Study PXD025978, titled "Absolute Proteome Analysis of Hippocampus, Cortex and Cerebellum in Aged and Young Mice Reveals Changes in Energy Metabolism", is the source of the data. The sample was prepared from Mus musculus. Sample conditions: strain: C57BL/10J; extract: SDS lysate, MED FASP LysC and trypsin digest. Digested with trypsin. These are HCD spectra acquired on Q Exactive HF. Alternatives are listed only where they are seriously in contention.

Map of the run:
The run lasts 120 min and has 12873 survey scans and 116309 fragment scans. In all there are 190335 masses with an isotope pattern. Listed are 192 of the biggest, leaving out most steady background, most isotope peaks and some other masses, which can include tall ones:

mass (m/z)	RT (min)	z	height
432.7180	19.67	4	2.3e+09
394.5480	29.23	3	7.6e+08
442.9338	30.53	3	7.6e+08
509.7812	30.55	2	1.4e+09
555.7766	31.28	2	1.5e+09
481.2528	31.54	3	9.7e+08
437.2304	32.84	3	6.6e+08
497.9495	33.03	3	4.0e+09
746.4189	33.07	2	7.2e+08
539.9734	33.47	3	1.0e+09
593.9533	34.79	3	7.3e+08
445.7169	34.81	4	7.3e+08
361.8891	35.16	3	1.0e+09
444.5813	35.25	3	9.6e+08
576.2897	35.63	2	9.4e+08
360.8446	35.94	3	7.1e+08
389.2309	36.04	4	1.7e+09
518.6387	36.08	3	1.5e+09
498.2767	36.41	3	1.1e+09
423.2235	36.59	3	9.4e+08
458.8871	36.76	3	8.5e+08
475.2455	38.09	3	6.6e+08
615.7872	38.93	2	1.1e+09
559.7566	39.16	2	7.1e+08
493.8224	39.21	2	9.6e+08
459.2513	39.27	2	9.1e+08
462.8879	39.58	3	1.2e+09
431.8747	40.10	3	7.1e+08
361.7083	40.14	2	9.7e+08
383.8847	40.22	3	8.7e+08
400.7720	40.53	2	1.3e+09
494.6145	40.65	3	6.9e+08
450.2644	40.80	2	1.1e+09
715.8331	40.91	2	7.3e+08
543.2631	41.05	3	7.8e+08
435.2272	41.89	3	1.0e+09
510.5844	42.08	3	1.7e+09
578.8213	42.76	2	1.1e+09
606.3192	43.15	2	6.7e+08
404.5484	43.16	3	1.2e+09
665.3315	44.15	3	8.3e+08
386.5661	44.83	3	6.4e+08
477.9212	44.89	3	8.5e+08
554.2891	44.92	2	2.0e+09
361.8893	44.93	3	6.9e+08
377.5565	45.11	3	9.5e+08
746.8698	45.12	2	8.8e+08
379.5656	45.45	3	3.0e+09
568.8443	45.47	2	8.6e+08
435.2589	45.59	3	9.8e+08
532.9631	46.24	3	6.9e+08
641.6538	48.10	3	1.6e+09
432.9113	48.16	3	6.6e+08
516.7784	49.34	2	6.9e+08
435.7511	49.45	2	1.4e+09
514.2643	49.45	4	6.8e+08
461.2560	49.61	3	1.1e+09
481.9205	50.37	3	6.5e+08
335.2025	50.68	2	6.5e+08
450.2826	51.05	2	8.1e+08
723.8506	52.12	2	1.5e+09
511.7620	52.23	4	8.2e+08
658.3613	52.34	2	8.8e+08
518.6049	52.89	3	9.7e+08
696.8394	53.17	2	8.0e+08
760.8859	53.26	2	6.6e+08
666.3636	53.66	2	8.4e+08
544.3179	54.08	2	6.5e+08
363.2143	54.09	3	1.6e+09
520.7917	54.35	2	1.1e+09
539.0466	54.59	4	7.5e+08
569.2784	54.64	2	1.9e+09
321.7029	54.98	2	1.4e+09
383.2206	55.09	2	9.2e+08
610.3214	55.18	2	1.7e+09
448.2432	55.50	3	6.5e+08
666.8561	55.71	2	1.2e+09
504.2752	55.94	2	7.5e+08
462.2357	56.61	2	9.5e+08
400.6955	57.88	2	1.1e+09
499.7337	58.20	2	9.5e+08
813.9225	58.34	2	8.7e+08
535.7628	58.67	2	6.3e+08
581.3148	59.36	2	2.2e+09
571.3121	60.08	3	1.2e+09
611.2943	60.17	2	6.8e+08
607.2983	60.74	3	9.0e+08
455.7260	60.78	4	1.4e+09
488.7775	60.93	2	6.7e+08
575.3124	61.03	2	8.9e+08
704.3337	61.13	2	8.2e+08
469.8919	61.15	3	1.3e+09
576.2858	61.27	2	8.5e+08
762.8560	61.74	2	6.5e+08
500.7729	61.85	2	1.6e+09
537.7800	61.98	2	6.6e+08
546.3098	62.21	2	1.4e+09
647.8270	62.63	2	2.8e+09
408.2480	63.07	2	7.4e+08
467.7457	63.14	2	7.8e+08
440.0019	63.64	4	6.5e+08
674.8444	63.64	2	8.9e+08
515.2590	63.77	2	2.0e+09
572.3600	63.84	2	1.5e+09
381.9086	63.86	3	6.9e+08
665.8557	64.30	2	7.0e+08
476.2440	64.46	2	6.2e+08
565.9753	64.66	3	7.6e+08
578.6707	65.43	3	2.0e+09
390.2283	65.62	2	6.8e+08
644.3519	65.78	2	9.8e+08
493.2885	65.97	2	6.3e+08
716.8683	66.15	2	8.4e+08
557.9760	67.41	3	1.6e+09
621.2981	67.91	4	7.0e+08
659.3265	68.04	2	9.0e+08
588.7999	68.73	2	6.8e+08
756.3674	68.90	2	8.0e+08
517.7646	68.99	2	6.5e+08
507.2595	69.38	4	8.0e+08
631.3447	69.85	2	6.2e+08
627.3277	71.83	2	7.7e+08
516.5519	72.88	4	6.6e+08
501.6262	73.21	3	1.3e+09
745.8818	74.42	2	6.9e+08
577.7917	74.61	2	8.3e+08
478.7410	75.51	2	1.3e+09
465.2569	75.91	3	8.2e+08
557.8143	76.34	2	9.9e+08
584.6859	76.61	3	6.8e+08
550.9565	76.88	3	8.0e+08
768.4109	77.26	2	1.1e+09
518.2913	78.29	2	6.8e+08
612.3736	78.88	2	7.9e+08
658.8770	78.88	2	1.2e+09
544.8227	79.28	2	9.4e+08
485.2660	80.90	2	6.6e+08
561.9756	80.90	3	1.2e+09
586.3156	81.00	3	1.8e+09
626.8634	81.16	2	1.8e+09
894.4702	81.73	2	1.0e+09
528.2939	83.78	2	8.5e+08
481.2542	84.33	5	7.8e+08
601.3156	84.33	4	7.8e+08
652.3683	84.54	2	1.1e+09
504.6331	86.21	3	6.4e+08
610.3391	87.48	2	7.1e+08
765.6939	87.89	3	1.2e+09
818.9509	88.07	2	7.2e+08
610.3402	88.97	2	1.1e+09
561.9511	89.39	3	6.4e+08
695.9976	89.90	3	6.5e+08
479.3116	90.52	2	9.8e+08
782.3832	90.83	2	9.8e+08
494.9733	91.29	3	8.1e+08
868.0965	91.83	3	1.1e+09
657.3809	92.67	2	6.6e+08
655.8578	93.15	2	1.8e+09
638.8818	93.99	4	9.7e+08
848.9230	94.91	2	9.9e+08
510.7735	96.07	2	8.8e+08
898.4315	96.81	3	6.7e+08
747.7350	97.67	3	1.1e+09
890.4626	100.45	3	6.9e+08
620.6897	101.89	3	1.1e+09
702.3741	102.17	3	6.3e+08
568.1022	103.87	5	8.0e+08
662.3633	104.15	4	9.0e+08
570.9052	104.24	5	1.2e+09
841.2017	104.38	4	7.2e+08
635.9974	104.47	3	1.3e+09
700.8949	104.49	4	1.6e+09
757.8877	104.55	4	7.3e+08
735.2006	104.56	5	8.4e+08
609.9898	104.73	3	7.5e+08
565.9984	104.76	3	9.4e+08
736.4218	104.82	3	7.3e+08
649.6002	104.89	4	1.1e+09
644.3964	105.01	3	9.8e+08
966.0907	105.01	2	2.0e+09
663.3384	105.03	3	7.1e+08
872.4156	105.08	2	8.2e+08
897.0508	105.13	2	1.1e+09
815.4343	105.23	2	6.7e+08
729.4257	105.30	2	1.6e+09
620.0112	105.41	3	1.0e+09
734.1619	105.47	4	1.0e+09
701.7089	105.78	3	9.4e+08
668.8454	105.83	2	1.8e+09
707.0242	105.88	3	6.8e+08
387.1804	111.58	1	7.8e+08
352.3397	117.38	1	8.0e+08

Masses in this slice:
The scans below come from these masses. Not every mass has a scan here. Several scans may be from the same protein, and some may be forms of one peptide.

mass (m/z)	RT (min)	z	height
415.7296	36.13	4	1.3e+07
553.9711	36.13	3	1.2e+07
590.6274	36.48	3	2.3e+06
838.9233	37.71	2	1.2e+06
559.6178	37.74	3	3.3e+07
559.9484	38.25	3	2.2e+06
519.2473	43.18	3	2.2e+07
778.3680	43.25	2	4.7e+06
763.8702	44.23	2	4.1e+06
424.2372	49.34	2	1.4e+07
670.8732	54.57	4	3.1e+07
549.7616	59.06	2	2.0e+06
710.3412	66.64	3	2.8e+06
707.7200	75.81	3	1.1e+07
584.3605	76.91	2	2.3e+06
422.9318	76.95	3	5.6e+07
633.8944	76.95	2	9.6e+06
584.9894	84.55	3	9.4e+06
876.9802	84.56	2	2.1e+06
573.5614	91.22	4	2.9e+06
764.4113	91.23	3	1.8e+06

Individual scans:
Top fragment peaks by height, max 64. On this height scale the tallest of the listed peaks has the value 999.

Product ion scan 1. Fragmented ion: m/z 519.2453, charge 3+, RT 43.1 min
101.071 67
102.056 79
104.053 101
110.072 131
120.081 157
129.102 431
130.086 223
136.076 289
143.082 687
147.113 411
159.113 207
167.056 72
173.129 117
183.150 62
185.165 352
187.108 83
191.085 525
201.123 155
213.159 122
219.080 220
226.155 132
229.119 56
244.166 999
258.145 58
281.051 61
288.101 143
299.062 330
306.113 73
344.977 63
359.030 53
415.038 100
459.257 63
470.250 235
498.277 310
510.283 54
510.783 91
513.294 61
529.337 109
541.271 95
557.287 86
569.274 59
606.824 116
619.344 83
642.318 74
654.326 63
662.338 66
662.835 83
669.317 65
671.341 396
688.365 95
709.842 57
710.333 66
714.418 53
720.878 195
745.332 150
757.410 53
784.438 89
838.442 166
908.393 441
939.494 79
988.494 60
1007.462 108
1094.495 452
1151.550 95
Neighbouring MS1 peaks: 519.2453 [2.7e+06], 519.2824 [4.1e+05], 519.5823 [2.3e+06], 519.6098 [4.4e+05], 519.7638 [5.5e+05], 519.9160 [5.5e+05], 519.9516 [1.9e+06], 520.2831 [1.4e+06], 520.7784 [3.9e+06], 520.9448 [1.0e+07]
Proposed peptide: SMSVYCTPTRADPK
Est. probability: 99%
From: Sarcoplasmic/endoplasmic reticulum calcium ATPase 3 (Atp2a3, Q64518)
What each peak is:
104.05: immonium M
129.10: y1-H2O
130.09: y1-NH3
136.08: immonium Y
147.11: y1
191.09: a2
219.08: b2
226.16: y2-H2O
244.17: y2
288.10: b3-H2O
306.11: b3
541.27: int(PTRAD)
784.44: y7
988.49: y9
1151.55: y10

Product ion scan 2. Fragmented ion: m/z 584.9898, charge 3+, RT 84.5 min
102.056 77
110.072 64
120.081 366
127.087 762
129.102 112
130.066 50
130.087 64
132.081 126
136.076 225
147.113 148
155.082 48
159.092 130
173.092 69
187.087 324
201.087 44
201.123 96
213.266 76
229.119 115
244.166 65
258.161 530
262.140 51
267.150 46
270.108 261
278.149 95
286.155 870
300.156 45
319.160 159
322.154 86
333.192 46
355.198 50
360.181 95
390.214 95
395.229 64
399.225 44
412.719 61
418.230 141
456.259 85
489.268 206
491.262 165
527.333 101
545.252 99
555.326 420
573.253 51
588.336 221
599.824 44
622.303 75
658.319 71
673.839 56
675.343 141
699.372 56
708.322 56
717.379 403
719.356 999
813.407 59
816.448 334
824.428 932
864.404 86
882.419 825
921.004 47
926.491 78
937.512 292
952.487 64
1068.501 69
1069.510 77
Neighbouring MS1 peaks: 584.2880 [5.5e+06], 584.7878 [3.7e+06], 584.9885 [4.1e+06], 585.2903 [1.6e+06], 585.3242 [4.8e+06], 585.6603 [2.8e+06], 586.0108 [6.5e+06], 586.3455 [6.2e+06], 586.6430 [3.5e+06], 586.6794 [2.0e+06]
Proposed peptide: ARDIVPGDIVEVAVGDK
Est. probability: 99%
From: Sarcoplasmic/endoplasmic reticulum calcium ATPase 3 (Atp2a3, Q64518) (or a close relative)
What each peak is:
102.06: immonium E
129.10: y1-H2O
130.09: y1-NH3
147.11: y1
262.14: y2
270.11: int(PGD)
286.16: y6-NH3^2+
300.16: int(EVA)
319.16: y3
399.23: int(VEVA)
412.72: b8^2+
418.23: y4
456.26: b4
489.27: y5
527.33: a5
555.33: b5
588.34: y6
599.82: y12^2+
699.37: y7-H2O
717.38: y7
816.45: y8
824.43: b8
937.51: b9

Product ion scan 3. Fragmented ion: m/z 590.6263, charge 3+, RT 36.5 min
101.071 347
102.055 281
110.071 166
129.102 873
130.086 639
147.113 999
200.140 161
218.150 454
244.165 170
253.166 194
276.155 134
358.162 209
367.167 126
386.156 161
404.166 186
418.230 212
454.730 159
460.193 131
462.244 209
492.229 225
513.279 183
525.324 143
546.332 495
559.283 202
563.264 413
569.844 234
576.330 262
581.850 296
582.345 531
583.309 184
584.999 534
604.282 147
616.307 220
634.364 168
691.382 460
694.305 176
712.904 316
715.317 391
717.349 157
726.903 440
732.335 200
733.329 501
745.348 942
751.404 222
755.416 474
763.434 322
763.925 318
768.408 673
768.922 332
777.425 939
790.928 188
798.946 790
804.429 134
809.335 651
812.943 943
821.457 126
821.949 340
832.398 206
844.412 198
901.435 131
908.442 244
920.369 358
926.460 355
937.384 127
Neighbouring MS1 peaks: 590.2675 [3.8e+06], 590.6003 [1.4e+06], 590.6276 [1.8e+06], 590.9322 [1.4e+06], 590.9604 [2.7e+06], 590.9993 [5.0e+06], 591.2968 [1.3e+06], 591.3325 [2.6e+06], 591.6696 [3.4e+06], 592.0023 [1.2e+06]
Proposed peptide: SRSLDGEVGTGQYATTK
Est. probability: 90%
From: a variant or close relative of Band 4.1-like protein 3 (Epb41l3, Q9WV92)
What each peak is:
101.07: immonium Q
102.06: immonium E
129.10: y1-H2O
130.09: y1-NH3
147.11: y1
454.73: y9-H2O^2+
559.28: b5
583.31: y5
616.31: b6
717.35: a7
745.35: b7
844.41: b8
901.44: b9
908.44: y9-H2O
926.46: y9

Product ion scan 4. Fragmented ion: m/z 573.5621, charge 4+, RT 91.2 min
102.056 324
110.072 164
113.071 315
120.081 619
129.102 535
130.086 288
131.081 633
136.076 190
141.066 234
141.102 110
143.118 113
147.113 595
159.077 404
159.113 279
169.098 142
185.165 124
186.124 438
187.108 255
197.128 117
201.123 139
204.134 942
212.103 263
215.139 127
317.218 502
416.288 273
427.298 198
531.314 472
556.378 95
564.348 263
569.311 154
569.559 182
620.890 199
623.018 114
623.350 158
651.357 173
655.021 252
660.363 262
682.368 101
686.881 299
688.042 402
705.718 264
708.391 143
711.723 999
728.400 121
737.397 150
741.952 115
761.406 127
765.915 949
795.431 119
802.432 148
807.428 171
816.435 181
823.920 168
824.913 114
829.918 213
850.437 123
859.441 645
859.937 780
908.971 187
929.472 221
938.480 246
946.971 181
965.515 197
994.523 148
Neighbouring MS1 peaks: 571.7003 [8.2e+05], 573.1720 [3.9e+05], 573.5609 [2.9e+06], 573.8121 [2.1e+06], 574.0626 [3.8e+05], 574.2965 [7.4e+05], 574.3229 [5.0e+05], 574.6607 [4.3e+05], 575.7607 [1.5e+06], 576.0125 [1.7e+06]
Proposed peptide: GTAVAICRRLGIFGDTEDVLGK
Est. probability: 98%
From: Sarcoplasmic/endoplasmic reticulum calcium ATPase 3 (Atp2a3, Q64518)
What each peak is:
102.06: immonium E
120.08: immonium F
129.10: y1-H2O
130.09: y1-NH3
131.08: a2
141.07: b2-H2O
147.11: y1
159.08: b2
159.11: y3^2+
186.12: y2-H2O
187.11: y2-NH3
204.13: y2
212.10: b3-H2O
317.22: y3
416.29: y4
531.31: y5
655.02: y18^3+
660.36: y6
688.04: y19^3+
711.72: y20^3+
761.41: y7
765.92: b15^2+
807.43: b16-H2O^2+
816.44: b16^2+
929.47: b18-H2O^2+
938.48: b18^2+

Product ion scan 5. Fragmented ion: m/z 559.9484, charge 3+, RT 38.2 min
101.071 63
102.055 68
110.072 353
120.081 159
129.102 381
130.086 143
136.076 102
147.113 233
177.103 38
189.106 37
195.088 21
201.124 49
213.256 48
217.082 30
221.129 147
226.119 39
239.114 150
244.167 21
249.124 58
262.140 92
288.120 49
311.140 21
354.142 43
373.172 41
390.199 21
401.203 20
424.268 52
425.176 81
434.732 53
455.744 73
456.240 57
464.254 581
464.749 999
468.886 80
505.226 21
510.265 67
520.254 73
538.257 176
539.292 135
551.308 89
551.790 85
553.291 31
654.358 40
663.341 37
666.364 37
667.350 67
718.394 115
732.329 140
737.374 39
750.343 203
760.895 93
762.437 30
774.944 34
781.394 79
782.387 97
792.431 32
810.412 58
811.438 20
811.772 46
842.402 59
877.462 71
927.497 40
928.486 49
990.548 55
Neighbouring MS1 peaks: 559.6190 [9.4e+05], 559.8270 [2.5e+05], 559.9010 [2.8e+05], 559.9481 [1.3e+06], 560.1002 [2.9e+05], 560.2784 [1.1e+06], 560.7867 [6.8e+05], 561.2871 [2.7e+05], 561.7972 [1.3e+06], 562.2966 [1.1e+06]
Proposed peptide: HTDAIPDPRAVN[Deamidated]QDK
Est. probability: 95%
From: Sarcoplasmic/endoplasmic reticulum calcium ATPase 3 (Atp2a3, Q64518)
What each peak is:
101.07: immonium Q
110.07: immonium H
129.10: y1-H2O
130.09: y1-NH3
147.11: y1
217.08: int(TD)
239.11: b2
262.14: y2
288.12: int(TDA)
354.14: b3
373.17: y3-NH3
390.20: y3
401.20: int(TDAI)
424.27: int(PRAV)
425.18: b4
455.74: y8-H2O^2+
464.75: y8^2+
505.23: y4
510.27: a5
520.25: b5-H2O
538.26: b5
539.29: int(PRAVN[Deamidated])
667.35: int(PRAVN[Deamidated]Q)
732.33: b7-H2O
750.34: b7
928.49: y8

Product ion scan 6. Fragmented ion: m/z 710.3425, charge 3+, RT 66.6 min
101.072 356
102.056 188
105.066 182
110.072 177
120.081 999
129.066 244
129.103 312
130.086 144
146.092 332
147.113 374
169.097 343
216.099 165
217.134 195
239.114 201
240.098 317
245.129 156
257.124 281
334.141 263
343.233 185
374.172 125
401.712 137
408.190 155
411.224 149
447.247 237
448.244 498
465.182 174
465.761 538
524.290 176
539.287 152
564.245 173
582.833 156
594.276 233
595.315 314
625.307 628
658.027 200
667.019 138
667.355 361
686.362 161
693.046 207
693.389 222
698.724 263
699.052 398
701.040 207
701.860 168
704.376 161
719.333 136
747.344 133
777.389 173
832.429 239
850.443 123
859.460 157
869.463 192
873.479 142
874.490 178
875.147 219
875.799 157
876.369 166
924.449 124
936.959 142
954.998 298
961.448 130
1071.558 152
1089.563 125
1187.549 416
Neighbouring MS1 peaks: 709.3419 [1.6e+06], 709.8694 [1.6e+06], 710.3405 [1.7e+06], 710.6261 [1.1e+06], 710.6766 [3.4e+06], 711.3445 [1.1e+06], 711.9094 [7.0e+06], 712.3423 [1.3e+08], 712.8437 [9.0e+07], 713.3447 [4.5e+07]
Proposed peptide: QQPALEQFPEAAAHST[Phospho]PVK
Est. probability: 40%
Competing matches: QQPALEQFPEAAAHS[Phospho]TPVK (40%)
The fragments leave the site open.
From: Band 4.1-like protein 3 (Epb41l3, Q9WV92), if the peptide is right
What each peak is (top candidate):
101.07: a1
102.06: immonium E
110.07: immonium H
120.08: immonium F
129.10: y1-H2O
130.09: y1-NH3
147.11: y1
239.11: b2-H2O
240.10: b2-NH3
257.12: b2
343.23: y3
374.17: int(FPE)
408.19: b4-NH3
411.22: int(PALE)
594.28: y11^2+
777.39: b7-H2O
924.45: b8-H2O
936.96: y17^2+
961.45: y9
1089.56: y11-H3PO4
1187.55: y11

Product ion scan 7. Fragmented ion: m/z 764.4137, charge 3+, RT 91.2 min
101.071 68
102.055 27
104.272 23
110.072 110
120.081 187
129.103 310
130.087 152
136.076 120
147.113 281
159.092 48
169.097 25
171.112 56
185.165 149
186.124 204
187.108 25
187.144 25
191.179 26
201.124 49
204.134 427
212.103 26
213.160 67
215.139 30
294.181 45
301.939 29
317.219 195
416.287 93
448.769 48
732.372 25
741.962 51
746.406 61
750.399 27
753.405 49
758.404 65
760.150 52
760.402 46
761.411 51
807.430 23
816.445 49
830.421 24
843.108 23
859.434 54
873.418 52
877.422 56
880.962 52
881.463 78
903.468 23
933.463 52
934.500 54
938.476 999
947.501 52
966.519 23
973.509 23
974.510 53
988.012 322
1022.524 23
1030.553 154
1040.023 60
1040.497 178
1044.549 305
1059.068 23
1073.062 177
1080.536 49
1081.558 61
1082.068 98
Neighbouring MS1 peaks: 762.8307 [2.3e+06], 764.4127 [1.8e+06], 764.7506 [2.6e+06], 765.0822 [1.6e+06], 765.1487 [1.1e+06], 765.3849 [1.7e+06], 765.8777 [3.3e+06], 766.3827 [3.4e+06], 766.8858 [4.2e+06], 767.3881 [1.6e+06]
The same neutral mass as scan 4, at another charge and at about the same time. The peaks in common include that scan's b16^2+, b18^2+, y1, y2, y3, y4 and y7.
Proposed peptide: GTAVAICRRLGIFGDTEDVLGK
Est. probability: 90%
From: Sarcoplasmic/endoplasmic reticulum calcium ATPase 3 (Atp2a3, Q64518)
What each peak is:
102.06: immonium E
120.08: immonium F
129.10: y1-H2O
130.09: y1-NH3
147.11: y1
171.11: int(AV)
185.17: int(VL-CO)
186.12: y2-H2O
187.11: y2-NH3
204.13: y2
212.10: b3-H2O
213.16: int(VL)
317.22: y3
416.29: y4
758.40: p-H2O^3+
760.40: y14^2+
761.41: y7
807.43: b16-H2O^2+
816.45: b16^2+
880.96: b17^2+
881.46: y16-NH3^2+
933.46: y9
938.48: b18^2+
973.51: y18-NH3^2+
988.01: b19^2+
1044.55: b20^2+
1073.06: b21^2+
1080.54: y10

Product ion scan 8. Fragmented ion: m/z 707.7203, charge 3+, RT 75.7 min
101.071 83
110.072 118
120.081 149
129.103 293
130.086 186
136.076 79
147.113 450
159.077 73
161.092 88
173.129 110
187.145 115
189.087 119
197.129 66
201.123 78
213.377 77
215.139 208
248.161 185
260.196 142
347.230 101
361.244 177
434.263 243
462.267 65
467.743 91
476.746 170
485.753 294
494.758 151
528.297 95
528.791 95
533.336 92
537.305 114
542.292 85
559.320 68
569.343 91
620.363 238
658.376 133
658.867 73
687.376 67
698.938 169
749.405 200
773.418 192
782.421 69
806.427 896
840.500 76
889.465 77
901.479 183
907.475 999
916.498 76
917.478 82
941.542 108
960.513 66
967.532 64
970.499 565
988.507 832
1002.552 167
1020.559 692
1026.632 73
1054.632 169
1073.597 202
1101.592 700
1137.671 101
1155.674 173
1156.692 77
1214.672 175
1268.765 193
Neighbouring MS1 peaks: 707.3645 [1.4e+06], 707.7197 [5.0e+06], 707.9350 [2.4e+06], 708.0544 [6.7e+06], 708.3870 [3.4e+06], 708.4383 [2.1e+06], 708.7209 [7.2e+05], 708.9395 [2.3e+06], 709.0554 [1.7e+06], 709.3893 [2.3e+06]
Proposed peptide: STTLRVDQSILTGESVSVTK
Est. probability: 99%
From: Sarcoplasmic/endoplasmic reticulum calcium ATPase 3 (Atp2a3, Q64518)
What each peak is:
101.07: immonium Q
129.10: y1-H2O
130.09: y1-NH3
147.11: y1
159.08: int(TG)
161.09: a2
173.13: int(SI-CO)
187.15: int(TL-CO)
189.09: b2
197.13: int(TL-H2O)
201.12: int(SI)
215.14: int(TL)
248.16: y2
347.23: y3
434.26: y4
485.75: b9-H2O^2+
494.76: b9^2+
533.34: y5
542.29: b5-NH3
559.32: b5
620.36: y6
749.41: y7
773.42: b7
806.43: y8
889.47: y9-H2O
901.48: b8
907.48: y9
960.51: a9
970.50: b9-H2O
988.51: b9
1002.55: y10-H2O
1020.56: y10
1073.60: a10
1101.59: b10
1214.67: b11
Probable second peptide in the scan: ELLNRTITITLK/2 at m/z 707.94, with y2 260.20, y3 361.24, b7 840.50, b8 941.54, b9 1054.63, b10 1155.67, b11 1268.77

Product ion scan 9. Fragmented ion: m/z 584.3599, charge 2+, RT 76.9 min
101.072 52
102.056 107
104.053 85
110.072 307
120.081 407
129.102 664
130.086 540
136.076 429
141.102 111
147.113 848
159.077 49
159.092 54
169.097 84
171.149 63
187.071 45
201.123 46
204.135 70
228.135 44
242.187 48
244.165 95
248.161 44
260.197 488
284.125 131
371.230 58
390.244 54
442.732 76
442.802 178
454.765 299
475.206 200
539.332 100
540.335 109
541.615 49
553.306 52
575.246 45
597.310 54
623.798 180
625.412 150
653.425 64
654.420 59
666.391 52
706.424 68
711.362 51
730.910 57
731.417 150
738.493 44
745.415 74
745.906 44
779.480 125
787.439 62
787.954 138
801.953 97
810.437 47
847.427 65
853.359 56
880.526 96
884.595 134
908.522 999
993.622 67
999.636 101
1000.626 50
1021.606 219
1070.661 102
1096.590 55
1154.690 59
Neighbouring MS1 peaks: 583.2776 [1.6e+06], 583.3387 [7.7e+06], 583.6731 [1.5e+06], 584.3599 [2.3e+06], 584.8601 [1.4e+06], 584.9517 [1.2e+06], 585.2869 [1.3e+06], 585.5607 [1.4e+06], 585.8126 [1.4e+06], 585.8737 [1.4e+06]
Proposed peptide: PADLRLIEIK
Est. probability: 99%
From: Sarcoplasmic/endoplasmic reticulum calcium ATPase 3 (Atp2a3, Q64518)
What each peak is:
102.06: immonium E
129.10: y1-H2O
130.09: y1-NH3
141.10: a2
147.11: y1
159.08: int(AD-CO)
169.10: b2
187.07: int(AD)
242.19: y2-H2O
260.20: y2
284.13: b3
371.23: y3-H2O
390.24: b7^2+
442.80: y7^2+
454.77: b8^2+
553.31: b5
666.39: b6
779.48: b7
880.53: a8
884.60: y7
908.52: b8
1021.61: b9
1070.66: y9

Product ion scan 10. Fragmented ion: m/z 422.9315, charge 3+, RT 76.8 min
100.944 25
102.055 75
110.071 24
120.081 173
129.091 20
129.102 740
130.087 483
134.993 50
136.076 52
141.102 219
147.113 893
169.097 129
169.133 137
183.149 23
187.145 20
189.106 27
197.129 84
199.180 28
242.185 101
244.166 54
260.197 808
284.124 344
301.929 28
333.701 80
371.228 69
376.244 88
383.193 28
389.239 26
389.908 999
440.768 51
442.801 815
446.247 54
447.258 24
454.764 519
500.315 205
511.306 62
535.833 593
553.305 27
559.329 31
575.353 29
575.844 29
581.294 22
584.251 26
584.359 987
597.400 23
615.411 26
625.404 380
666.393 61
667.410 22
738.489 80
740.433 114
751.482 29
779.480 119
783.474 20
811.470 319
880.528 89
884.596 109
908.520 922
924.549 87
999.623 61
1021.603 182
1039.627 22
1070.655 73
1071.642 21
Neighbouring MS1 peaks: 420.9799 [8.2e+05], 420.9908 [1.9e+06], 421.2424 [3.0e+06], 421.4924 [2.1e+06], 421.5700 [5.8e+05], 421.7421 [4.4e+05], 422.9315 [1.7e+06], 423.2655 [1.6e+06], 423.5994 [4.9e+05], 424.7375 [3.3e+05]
Compared with scan 9, the neutral mass is about 99.07 Da heavier. The peaks in common include that scan's y1, y2, y7, y7^2+ and y9. Shifted by that mass: that scan's b3 to 383.19 (b4 here).
Proposed peptide: VPADLRLIEIK
Est. probability: 99%
From: Sarcoplasmic/endoplasmic reticulum calcium ATPase 3 (Atp2a3, Q64518)
What each peak is:
102.06: immonium E
129.10: y1-H2O
130.09: y1-NH3
141.10: int(PA-CO)
147.11: y1
169.10: int(PA)
169.13: a2
197.13: b2
242.19: y2-H2O
260.20: y2
284.12: int(PAD)
371.23: y3-H2O
383.19: b4
389.24: y3
389.91: y10^3+
442.80: y7^2+
500.32: y8^2+
535.83: y9^2+
575.35: y10-H2O^2+
575.84: y10-NH3^2+
584.36: y10^2+
597.40: y5-H2O
615.41: y5
666.39: int(PADLRL)
884.60: y7
999.62: y8
1070.66: y9

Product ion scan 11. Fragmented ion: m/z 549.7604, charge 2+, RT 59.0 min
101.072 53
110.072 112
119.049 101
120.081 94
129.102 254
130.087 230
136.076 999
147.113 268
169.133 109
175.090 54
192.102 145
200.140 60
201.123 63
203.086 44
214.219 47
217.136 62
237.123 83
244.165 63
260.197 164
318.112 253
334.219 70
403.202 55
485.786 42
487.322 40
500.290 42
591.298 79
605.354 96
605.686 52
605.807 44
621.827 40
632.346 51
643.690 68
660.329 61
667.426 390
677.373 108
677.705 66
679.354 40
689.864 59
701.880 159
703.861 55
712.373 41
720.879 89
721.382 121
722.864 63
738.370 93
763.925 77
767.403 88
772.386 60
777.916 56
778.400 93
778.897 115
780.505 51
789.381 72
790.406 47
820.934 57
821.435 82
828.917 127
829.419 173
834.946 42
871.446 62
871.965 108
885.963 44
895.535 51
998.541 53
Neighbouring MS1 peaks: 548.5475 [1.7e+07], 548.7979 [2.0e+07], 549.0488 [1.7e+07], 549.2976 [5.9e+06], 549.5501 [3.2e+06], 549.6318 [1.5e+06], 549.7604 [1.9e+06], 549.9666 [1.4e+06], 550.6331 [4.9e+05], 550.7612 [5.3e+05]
Proposed peptide: M[Oxidation]NVFDTDLK
Est. probability: 90%
From: Sarcoplasmic/endoplasmic reticulum calcium ATPase 3 (Atp2a3, Q64518)
What each peak is:
120.08: immonium F
129.10: y1-H2O
130.09: y1-NH3
147.11: y1
260.20: y2
591.30: y5
738.37: y6

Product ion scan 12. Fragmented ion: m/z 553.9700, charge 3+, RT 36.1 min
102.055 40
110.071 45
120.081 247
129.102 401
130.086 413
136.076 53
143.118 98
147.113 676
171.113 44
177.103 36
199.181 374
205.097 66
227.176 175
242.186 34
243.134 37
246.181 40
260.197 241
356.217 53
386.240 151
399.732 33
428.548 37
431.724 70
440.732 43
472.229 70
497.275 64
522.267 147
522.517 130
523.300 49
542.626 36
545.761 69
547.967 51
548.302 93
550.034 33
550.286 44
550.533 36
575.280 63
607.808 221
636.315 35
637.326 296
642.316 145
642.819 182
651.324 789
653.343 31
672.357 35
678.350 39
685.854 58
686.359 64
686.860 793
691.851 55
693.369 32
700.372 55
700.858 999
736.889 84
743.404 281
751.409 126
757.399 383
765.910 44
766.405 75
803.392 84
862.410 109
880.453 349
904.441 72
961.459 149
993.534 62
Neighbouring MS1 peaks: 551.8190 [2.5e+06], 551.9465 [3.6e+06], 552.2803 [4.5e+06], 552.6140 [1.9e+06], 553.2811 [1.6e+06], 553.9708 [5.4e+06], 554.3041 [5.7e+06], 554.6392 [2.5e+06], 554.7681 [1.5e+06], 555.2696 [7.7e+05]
Proposed peptide: GLSRVERAGACNSVIK
Est. probability: 90%
From: Sarcoplasmic/endoplasmic reticulum calcium ATPase 3 (Atp2a3, Q64518)
What each peak is:
102.06: immonium E
129.10: y1-H2O
130.09: y1-NH3
143.12: a2
147.11: y1
171.11: b2
242.19: y2-H2O
260.20: y2
399.73: b7^2+
431.72: y9^2+
547.97: p-H2O^3+
548.30: p-H2O^3+ M+1
607.81: b12^2+
642.32: b13-H2O^2+
642.82: b13-H2O^2+ M+1
651.32: b13^2+
691.85: b14-H2O^2+
693.37: y13-NH3^2+
700.86: b14^2+
736.89: y14-NH3^2+
757.40: b15^2+
Probable second peptide in the scan: LLEVEHPAAK/2 at m/z 553.81, with b2 227.18, b3 356.22, y4 386.24, y5 523.30, y7 751.41, y8 880.45, y9 993.53

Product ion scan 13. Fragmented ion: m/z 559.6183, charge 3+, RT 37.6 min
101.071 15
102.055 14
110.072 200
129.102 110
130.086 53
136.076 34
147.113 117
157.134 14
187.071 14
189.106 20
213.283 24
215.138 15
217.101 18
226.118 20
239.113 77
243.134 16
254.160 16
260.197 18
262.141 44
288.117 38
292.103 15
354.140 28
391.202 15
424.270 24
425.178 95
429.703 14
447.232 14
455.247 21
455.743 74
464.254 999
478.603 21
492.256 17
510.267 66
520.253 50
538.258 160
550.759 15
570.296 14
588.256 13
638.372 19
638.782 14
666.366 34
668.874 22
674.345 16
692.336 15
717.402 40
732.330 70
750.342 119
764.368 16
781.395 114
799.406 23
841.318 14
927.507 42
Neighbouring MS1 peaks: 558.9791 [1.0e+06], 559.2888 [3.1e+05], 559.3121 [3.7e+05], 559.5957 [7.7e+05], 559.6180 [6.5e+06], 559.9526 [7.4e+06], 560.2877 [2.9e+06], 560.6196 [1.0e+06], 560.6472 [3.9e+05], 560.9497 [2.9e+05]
Relative to scan 5, this peptide measures about 0.99 Da lighter. The peaks in common include that scan's b2, b3, b4, b5, b7, y1 and y2. Shifted by that mass, divided by the ion's charge: that scan's y8 to 927.51, y8^2+ to 464.25.
Proposed peptide: HTDAIPDPRAVNQDK
Est. probability: 99%
From: Sarcoplasmic/endoplasmic reticulum calcium ATPase 3 (Atp2a3, Q64518)
What each peak is:
101.07: immonium Q
110.07: immonium H
129.10: y1-H2O
130.09: y1-NH3
147.11: y1
187.07: int(DA)
239.11: b2
254.16: int(PR)
262.14: y2
288.12: int(TDA)
354.14: b3
425.18: b4
455.25: y8-H2O^2+
455.74: y8-NH3^2+
464.25: y8^2+
510.27: a5
520.25: b5-H2O
538.26: b5
570.30: y10^2+
666.37: int(PRAVNQ)
674.35: y6
732.33: b7-H2O
750.34: b7
927.51: y8

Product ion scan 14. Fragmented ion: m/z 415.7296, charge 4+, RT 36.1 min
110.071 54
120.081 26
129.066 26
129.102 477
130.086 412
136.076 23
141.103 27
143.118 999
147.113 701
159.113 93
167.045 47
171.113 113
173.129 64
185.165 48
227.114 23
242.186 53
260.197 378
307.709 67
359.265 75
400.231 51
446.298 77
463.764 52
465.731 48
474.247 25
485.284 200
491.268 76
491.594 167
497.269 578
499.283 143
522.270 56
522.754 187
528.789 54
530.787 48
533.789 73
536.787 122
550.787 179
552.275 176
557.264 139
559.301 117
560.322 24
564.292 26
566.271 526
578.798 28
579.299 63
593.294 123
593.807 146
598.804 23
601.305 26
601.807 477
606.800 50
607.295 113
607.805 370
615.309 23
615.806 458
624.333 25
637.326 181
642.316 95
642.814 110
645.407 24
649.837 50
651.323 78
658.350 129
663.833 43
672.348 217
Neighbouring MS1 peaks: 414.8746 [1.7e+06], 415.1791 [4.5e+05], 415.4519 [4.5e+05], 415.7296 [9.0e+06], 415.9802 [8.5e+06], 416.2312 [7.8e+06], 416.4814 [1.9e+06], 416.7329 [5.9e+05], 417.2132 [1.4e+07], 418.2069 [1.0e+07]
The same neutral mass as scan 12, in a different charge state and at about the same time. Shared peaks include scan 12's b2, b12^2+, b13^2+, y1 and y2.
Proposed peptide: GLSRVERAGACNSVIK
Est. probability: 99%
From: Sarcoplasmic/endoplasmic reticulum calcium ATPase 3 (Atp2a3, Q64518)
What each peak is:
129.07: int(AG)
129.10: y1-H2O
130.09: y1-NH3
143.12: a2
147.11: y1
171.11: b2
242.19: y2-H2O
260.20: y2
359.27: y3
446.30: y4
463.76: b9^2+
497.27: y14^3+
499.28: b10^2+
550.79: b11^2+
598.80: b12-H2O^2+
607.81: b12^2+
642.32: b13-H2O^2+
642.81: b13-NH3^2+
651.32: b13^2+

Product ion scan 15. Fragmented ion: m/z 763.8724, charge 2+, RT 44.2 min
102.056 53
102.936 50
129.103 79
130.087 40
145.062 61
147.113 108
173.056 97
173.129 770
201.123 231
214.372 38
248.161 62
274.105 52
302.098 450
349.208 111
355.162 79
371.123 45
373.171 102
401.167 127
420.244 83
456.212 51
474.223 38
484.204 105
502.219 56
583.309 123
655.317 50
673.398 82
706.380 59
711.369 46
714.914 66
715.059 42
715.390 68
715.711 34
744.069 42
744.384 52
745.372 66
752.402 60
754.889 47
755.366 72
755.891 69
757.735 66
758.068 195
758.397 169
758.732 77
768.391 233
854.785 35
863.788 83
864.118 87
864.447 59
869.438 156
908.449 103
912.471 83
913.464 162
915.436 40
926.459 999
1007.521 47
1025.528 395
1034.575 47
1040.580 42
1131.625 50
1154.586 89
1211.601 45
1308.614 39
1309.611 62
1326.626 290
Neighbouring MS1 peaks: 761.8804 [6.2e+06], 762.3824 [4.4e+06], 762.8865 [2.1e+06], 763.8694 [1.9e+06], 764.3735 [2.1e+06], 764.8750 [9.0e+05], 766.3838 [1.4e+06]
Compared with scan 3, the neutral mass is about 243.13 Da lighter. Recurring here: that scan's y1, y5 and y9. Moved by the same mass: that scan's b6 to 373.17 (b4 here), b7 to 502.22 (b5 here).
Proposed peptide: SLDGEVGTGQYATTK
Est. probability: 99%
From: a variant or close relative of Band 4.1-like protein 3 (Epb41l3, Q9WV92)
What each peak is:
102.06: immonium E
129.10: y1-H2O
130.09: y1-NH3
145.06: int(DG-CO)
147.11: y1
173.06: int(DG)
173.13: a2
201.12: b2
248.16: y2
302.10: int(DGE)
349.21: y3
355.16: b4-H2O
373.17: b4
401.17: int(DGEV)
420.24: y4
474.22: a5
484.20: b5-H2O
502.22: b5
583.31: y5
711.37: y6
755.37: p-NH3^2+
768.39: y7
869.44: y8
908.45: y9-H2O
926.46: y9
1007.52: y10-H2O
1025.53: y10
1211.60: y12
1308.61: y13-H2O
1309.61: y13-H2O M+1
1326.63: y13

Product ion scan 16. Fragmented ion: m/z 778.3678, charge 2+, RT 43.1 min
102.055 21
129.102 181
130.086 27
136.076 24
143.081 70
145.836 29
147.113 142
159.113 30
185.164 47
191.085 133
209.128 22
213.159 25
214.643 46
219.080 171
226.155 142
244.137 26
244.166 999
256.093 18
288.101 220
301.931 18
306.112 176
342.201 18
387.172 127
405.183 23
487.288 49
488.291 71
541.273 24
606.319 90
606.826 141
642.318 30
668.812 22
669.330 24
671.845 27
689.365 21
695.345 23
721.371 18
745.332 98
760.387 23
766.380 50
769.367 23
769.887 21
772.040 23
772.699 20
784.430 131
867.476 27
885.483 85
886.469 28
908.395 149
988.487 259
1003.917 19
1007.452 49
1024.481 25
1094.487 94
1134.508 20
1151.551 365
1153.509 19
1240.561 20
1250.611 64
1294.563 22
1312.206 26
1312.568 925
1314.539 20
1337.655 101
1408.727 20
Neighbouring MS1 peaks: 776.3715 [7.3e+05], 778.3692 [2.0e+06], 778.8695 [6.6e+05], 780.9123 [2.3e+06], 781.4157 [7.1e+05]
Same neutral mass as scan 1, at another charge and at about the same time. The peaks in common include scan 1's b2, b3, y1, y2, y7, y9 and y10.
Proposed peptide: SMSVYCTPTRADPK
Est. probability: 99%
From: Sarcoplasmic/endoplasmic reticulum calcium ATPase 3 (Atp2a3, Q64518)
What each peak is:
129.10: y1-H2O
130.09: y1-NH3
136.08: immonium Y
147.11: y1
191.09: a2
219.08: b2
226.16: y2-H2O
244.17: y2
288.10: b3-H2O
306.11: b3
387.17: b4-H2O
405.18: b4
541.27: int(PTRAD)
669.33: y12^2+
769.37: p-H2O^2+
784.43: y7
867.48: y8-H2O
885.48: y8
988.49: y9
1151.55: y10
1250.61: y11
1294.56: b12-H2O
1312.57: b12
1337.66: y12

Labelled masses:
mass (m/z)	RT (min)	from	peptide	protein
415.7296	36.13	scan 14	GLSRVERAGACNSVIK	Atp2a3
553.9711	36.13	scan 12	GLSRVERAGACNSVIK	Atp2a3
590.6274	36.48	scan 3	SRSLDGEVGTGQYATTK	a variant or close relative of Epb41l3
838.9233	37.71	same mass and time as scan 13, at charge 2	HTDAIPDPRAVNQDK	Atp2a3
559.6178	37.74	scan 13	HTDAIPDPRAVNQDK	Atp2a3
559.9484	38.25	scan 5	HTDAIPDPRAVN[Deamidated]QDK	Atp2a3
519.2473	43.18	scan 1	SMSVYCTPTRADPK	Atp2a3
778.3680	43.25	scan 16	SMSVYCTPTRADPK	Atp2a3
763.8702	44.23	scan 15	SLDGEVGTGQYATTK	a variant or close relative of Epb41l3
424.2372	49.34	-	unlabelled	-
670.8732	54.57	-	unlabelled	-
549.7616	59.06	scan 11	M[Oxidation]NVFDTDLK	Atp2a3
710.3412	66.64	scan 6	QQPALEQFPEAAAHST[Phospho]PVK (only a guess)	Epb41l3, if the peptide is right
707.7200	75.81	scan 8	STTLRVDQSILTGESVSVTK	Atp2a3
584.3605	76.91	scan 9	PADLRLIEIK	Atp2a3
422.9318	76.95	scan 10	VPADLRLIEIK	Atp2a3
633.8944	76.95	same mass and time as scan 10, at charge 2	VPADLRLIEIK	Atp2a3
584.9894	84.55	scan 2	ARDIVPGDIVEVAVGDK	Atp2a3 (or a close relative)
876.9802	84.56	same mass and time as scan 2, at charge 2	ARDIVPGDIVEVAVGDK	Atp2a3 (or a close relative)
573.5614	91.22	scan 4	GTAVAICRRLGIFGDTEDVLGK	Atp2a3
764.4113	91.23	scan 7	GTAVAICRRLGIFGDTEDVLGK	Atp2a3

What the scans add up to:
- Scans 1, 2, 4, 5, 7, 8, 9, 10, 11, 12, 13, 14 and 16: 9 peptides of Sarcoplasmic/endoplasmic reticulum calcium ATPase 3 (Atp2a3, Q64518). These scans cover residues 142-204, 452-476, 493-506 and 630-651 of its 999 residues. 1 of the peptides could also come from a close relative.
- Scans 3 and 15: 2 peptides of Band 4.1-like protein 3 (Epb41l3, Q9WV92) or of its close relatives. Scan 6 may belong here too.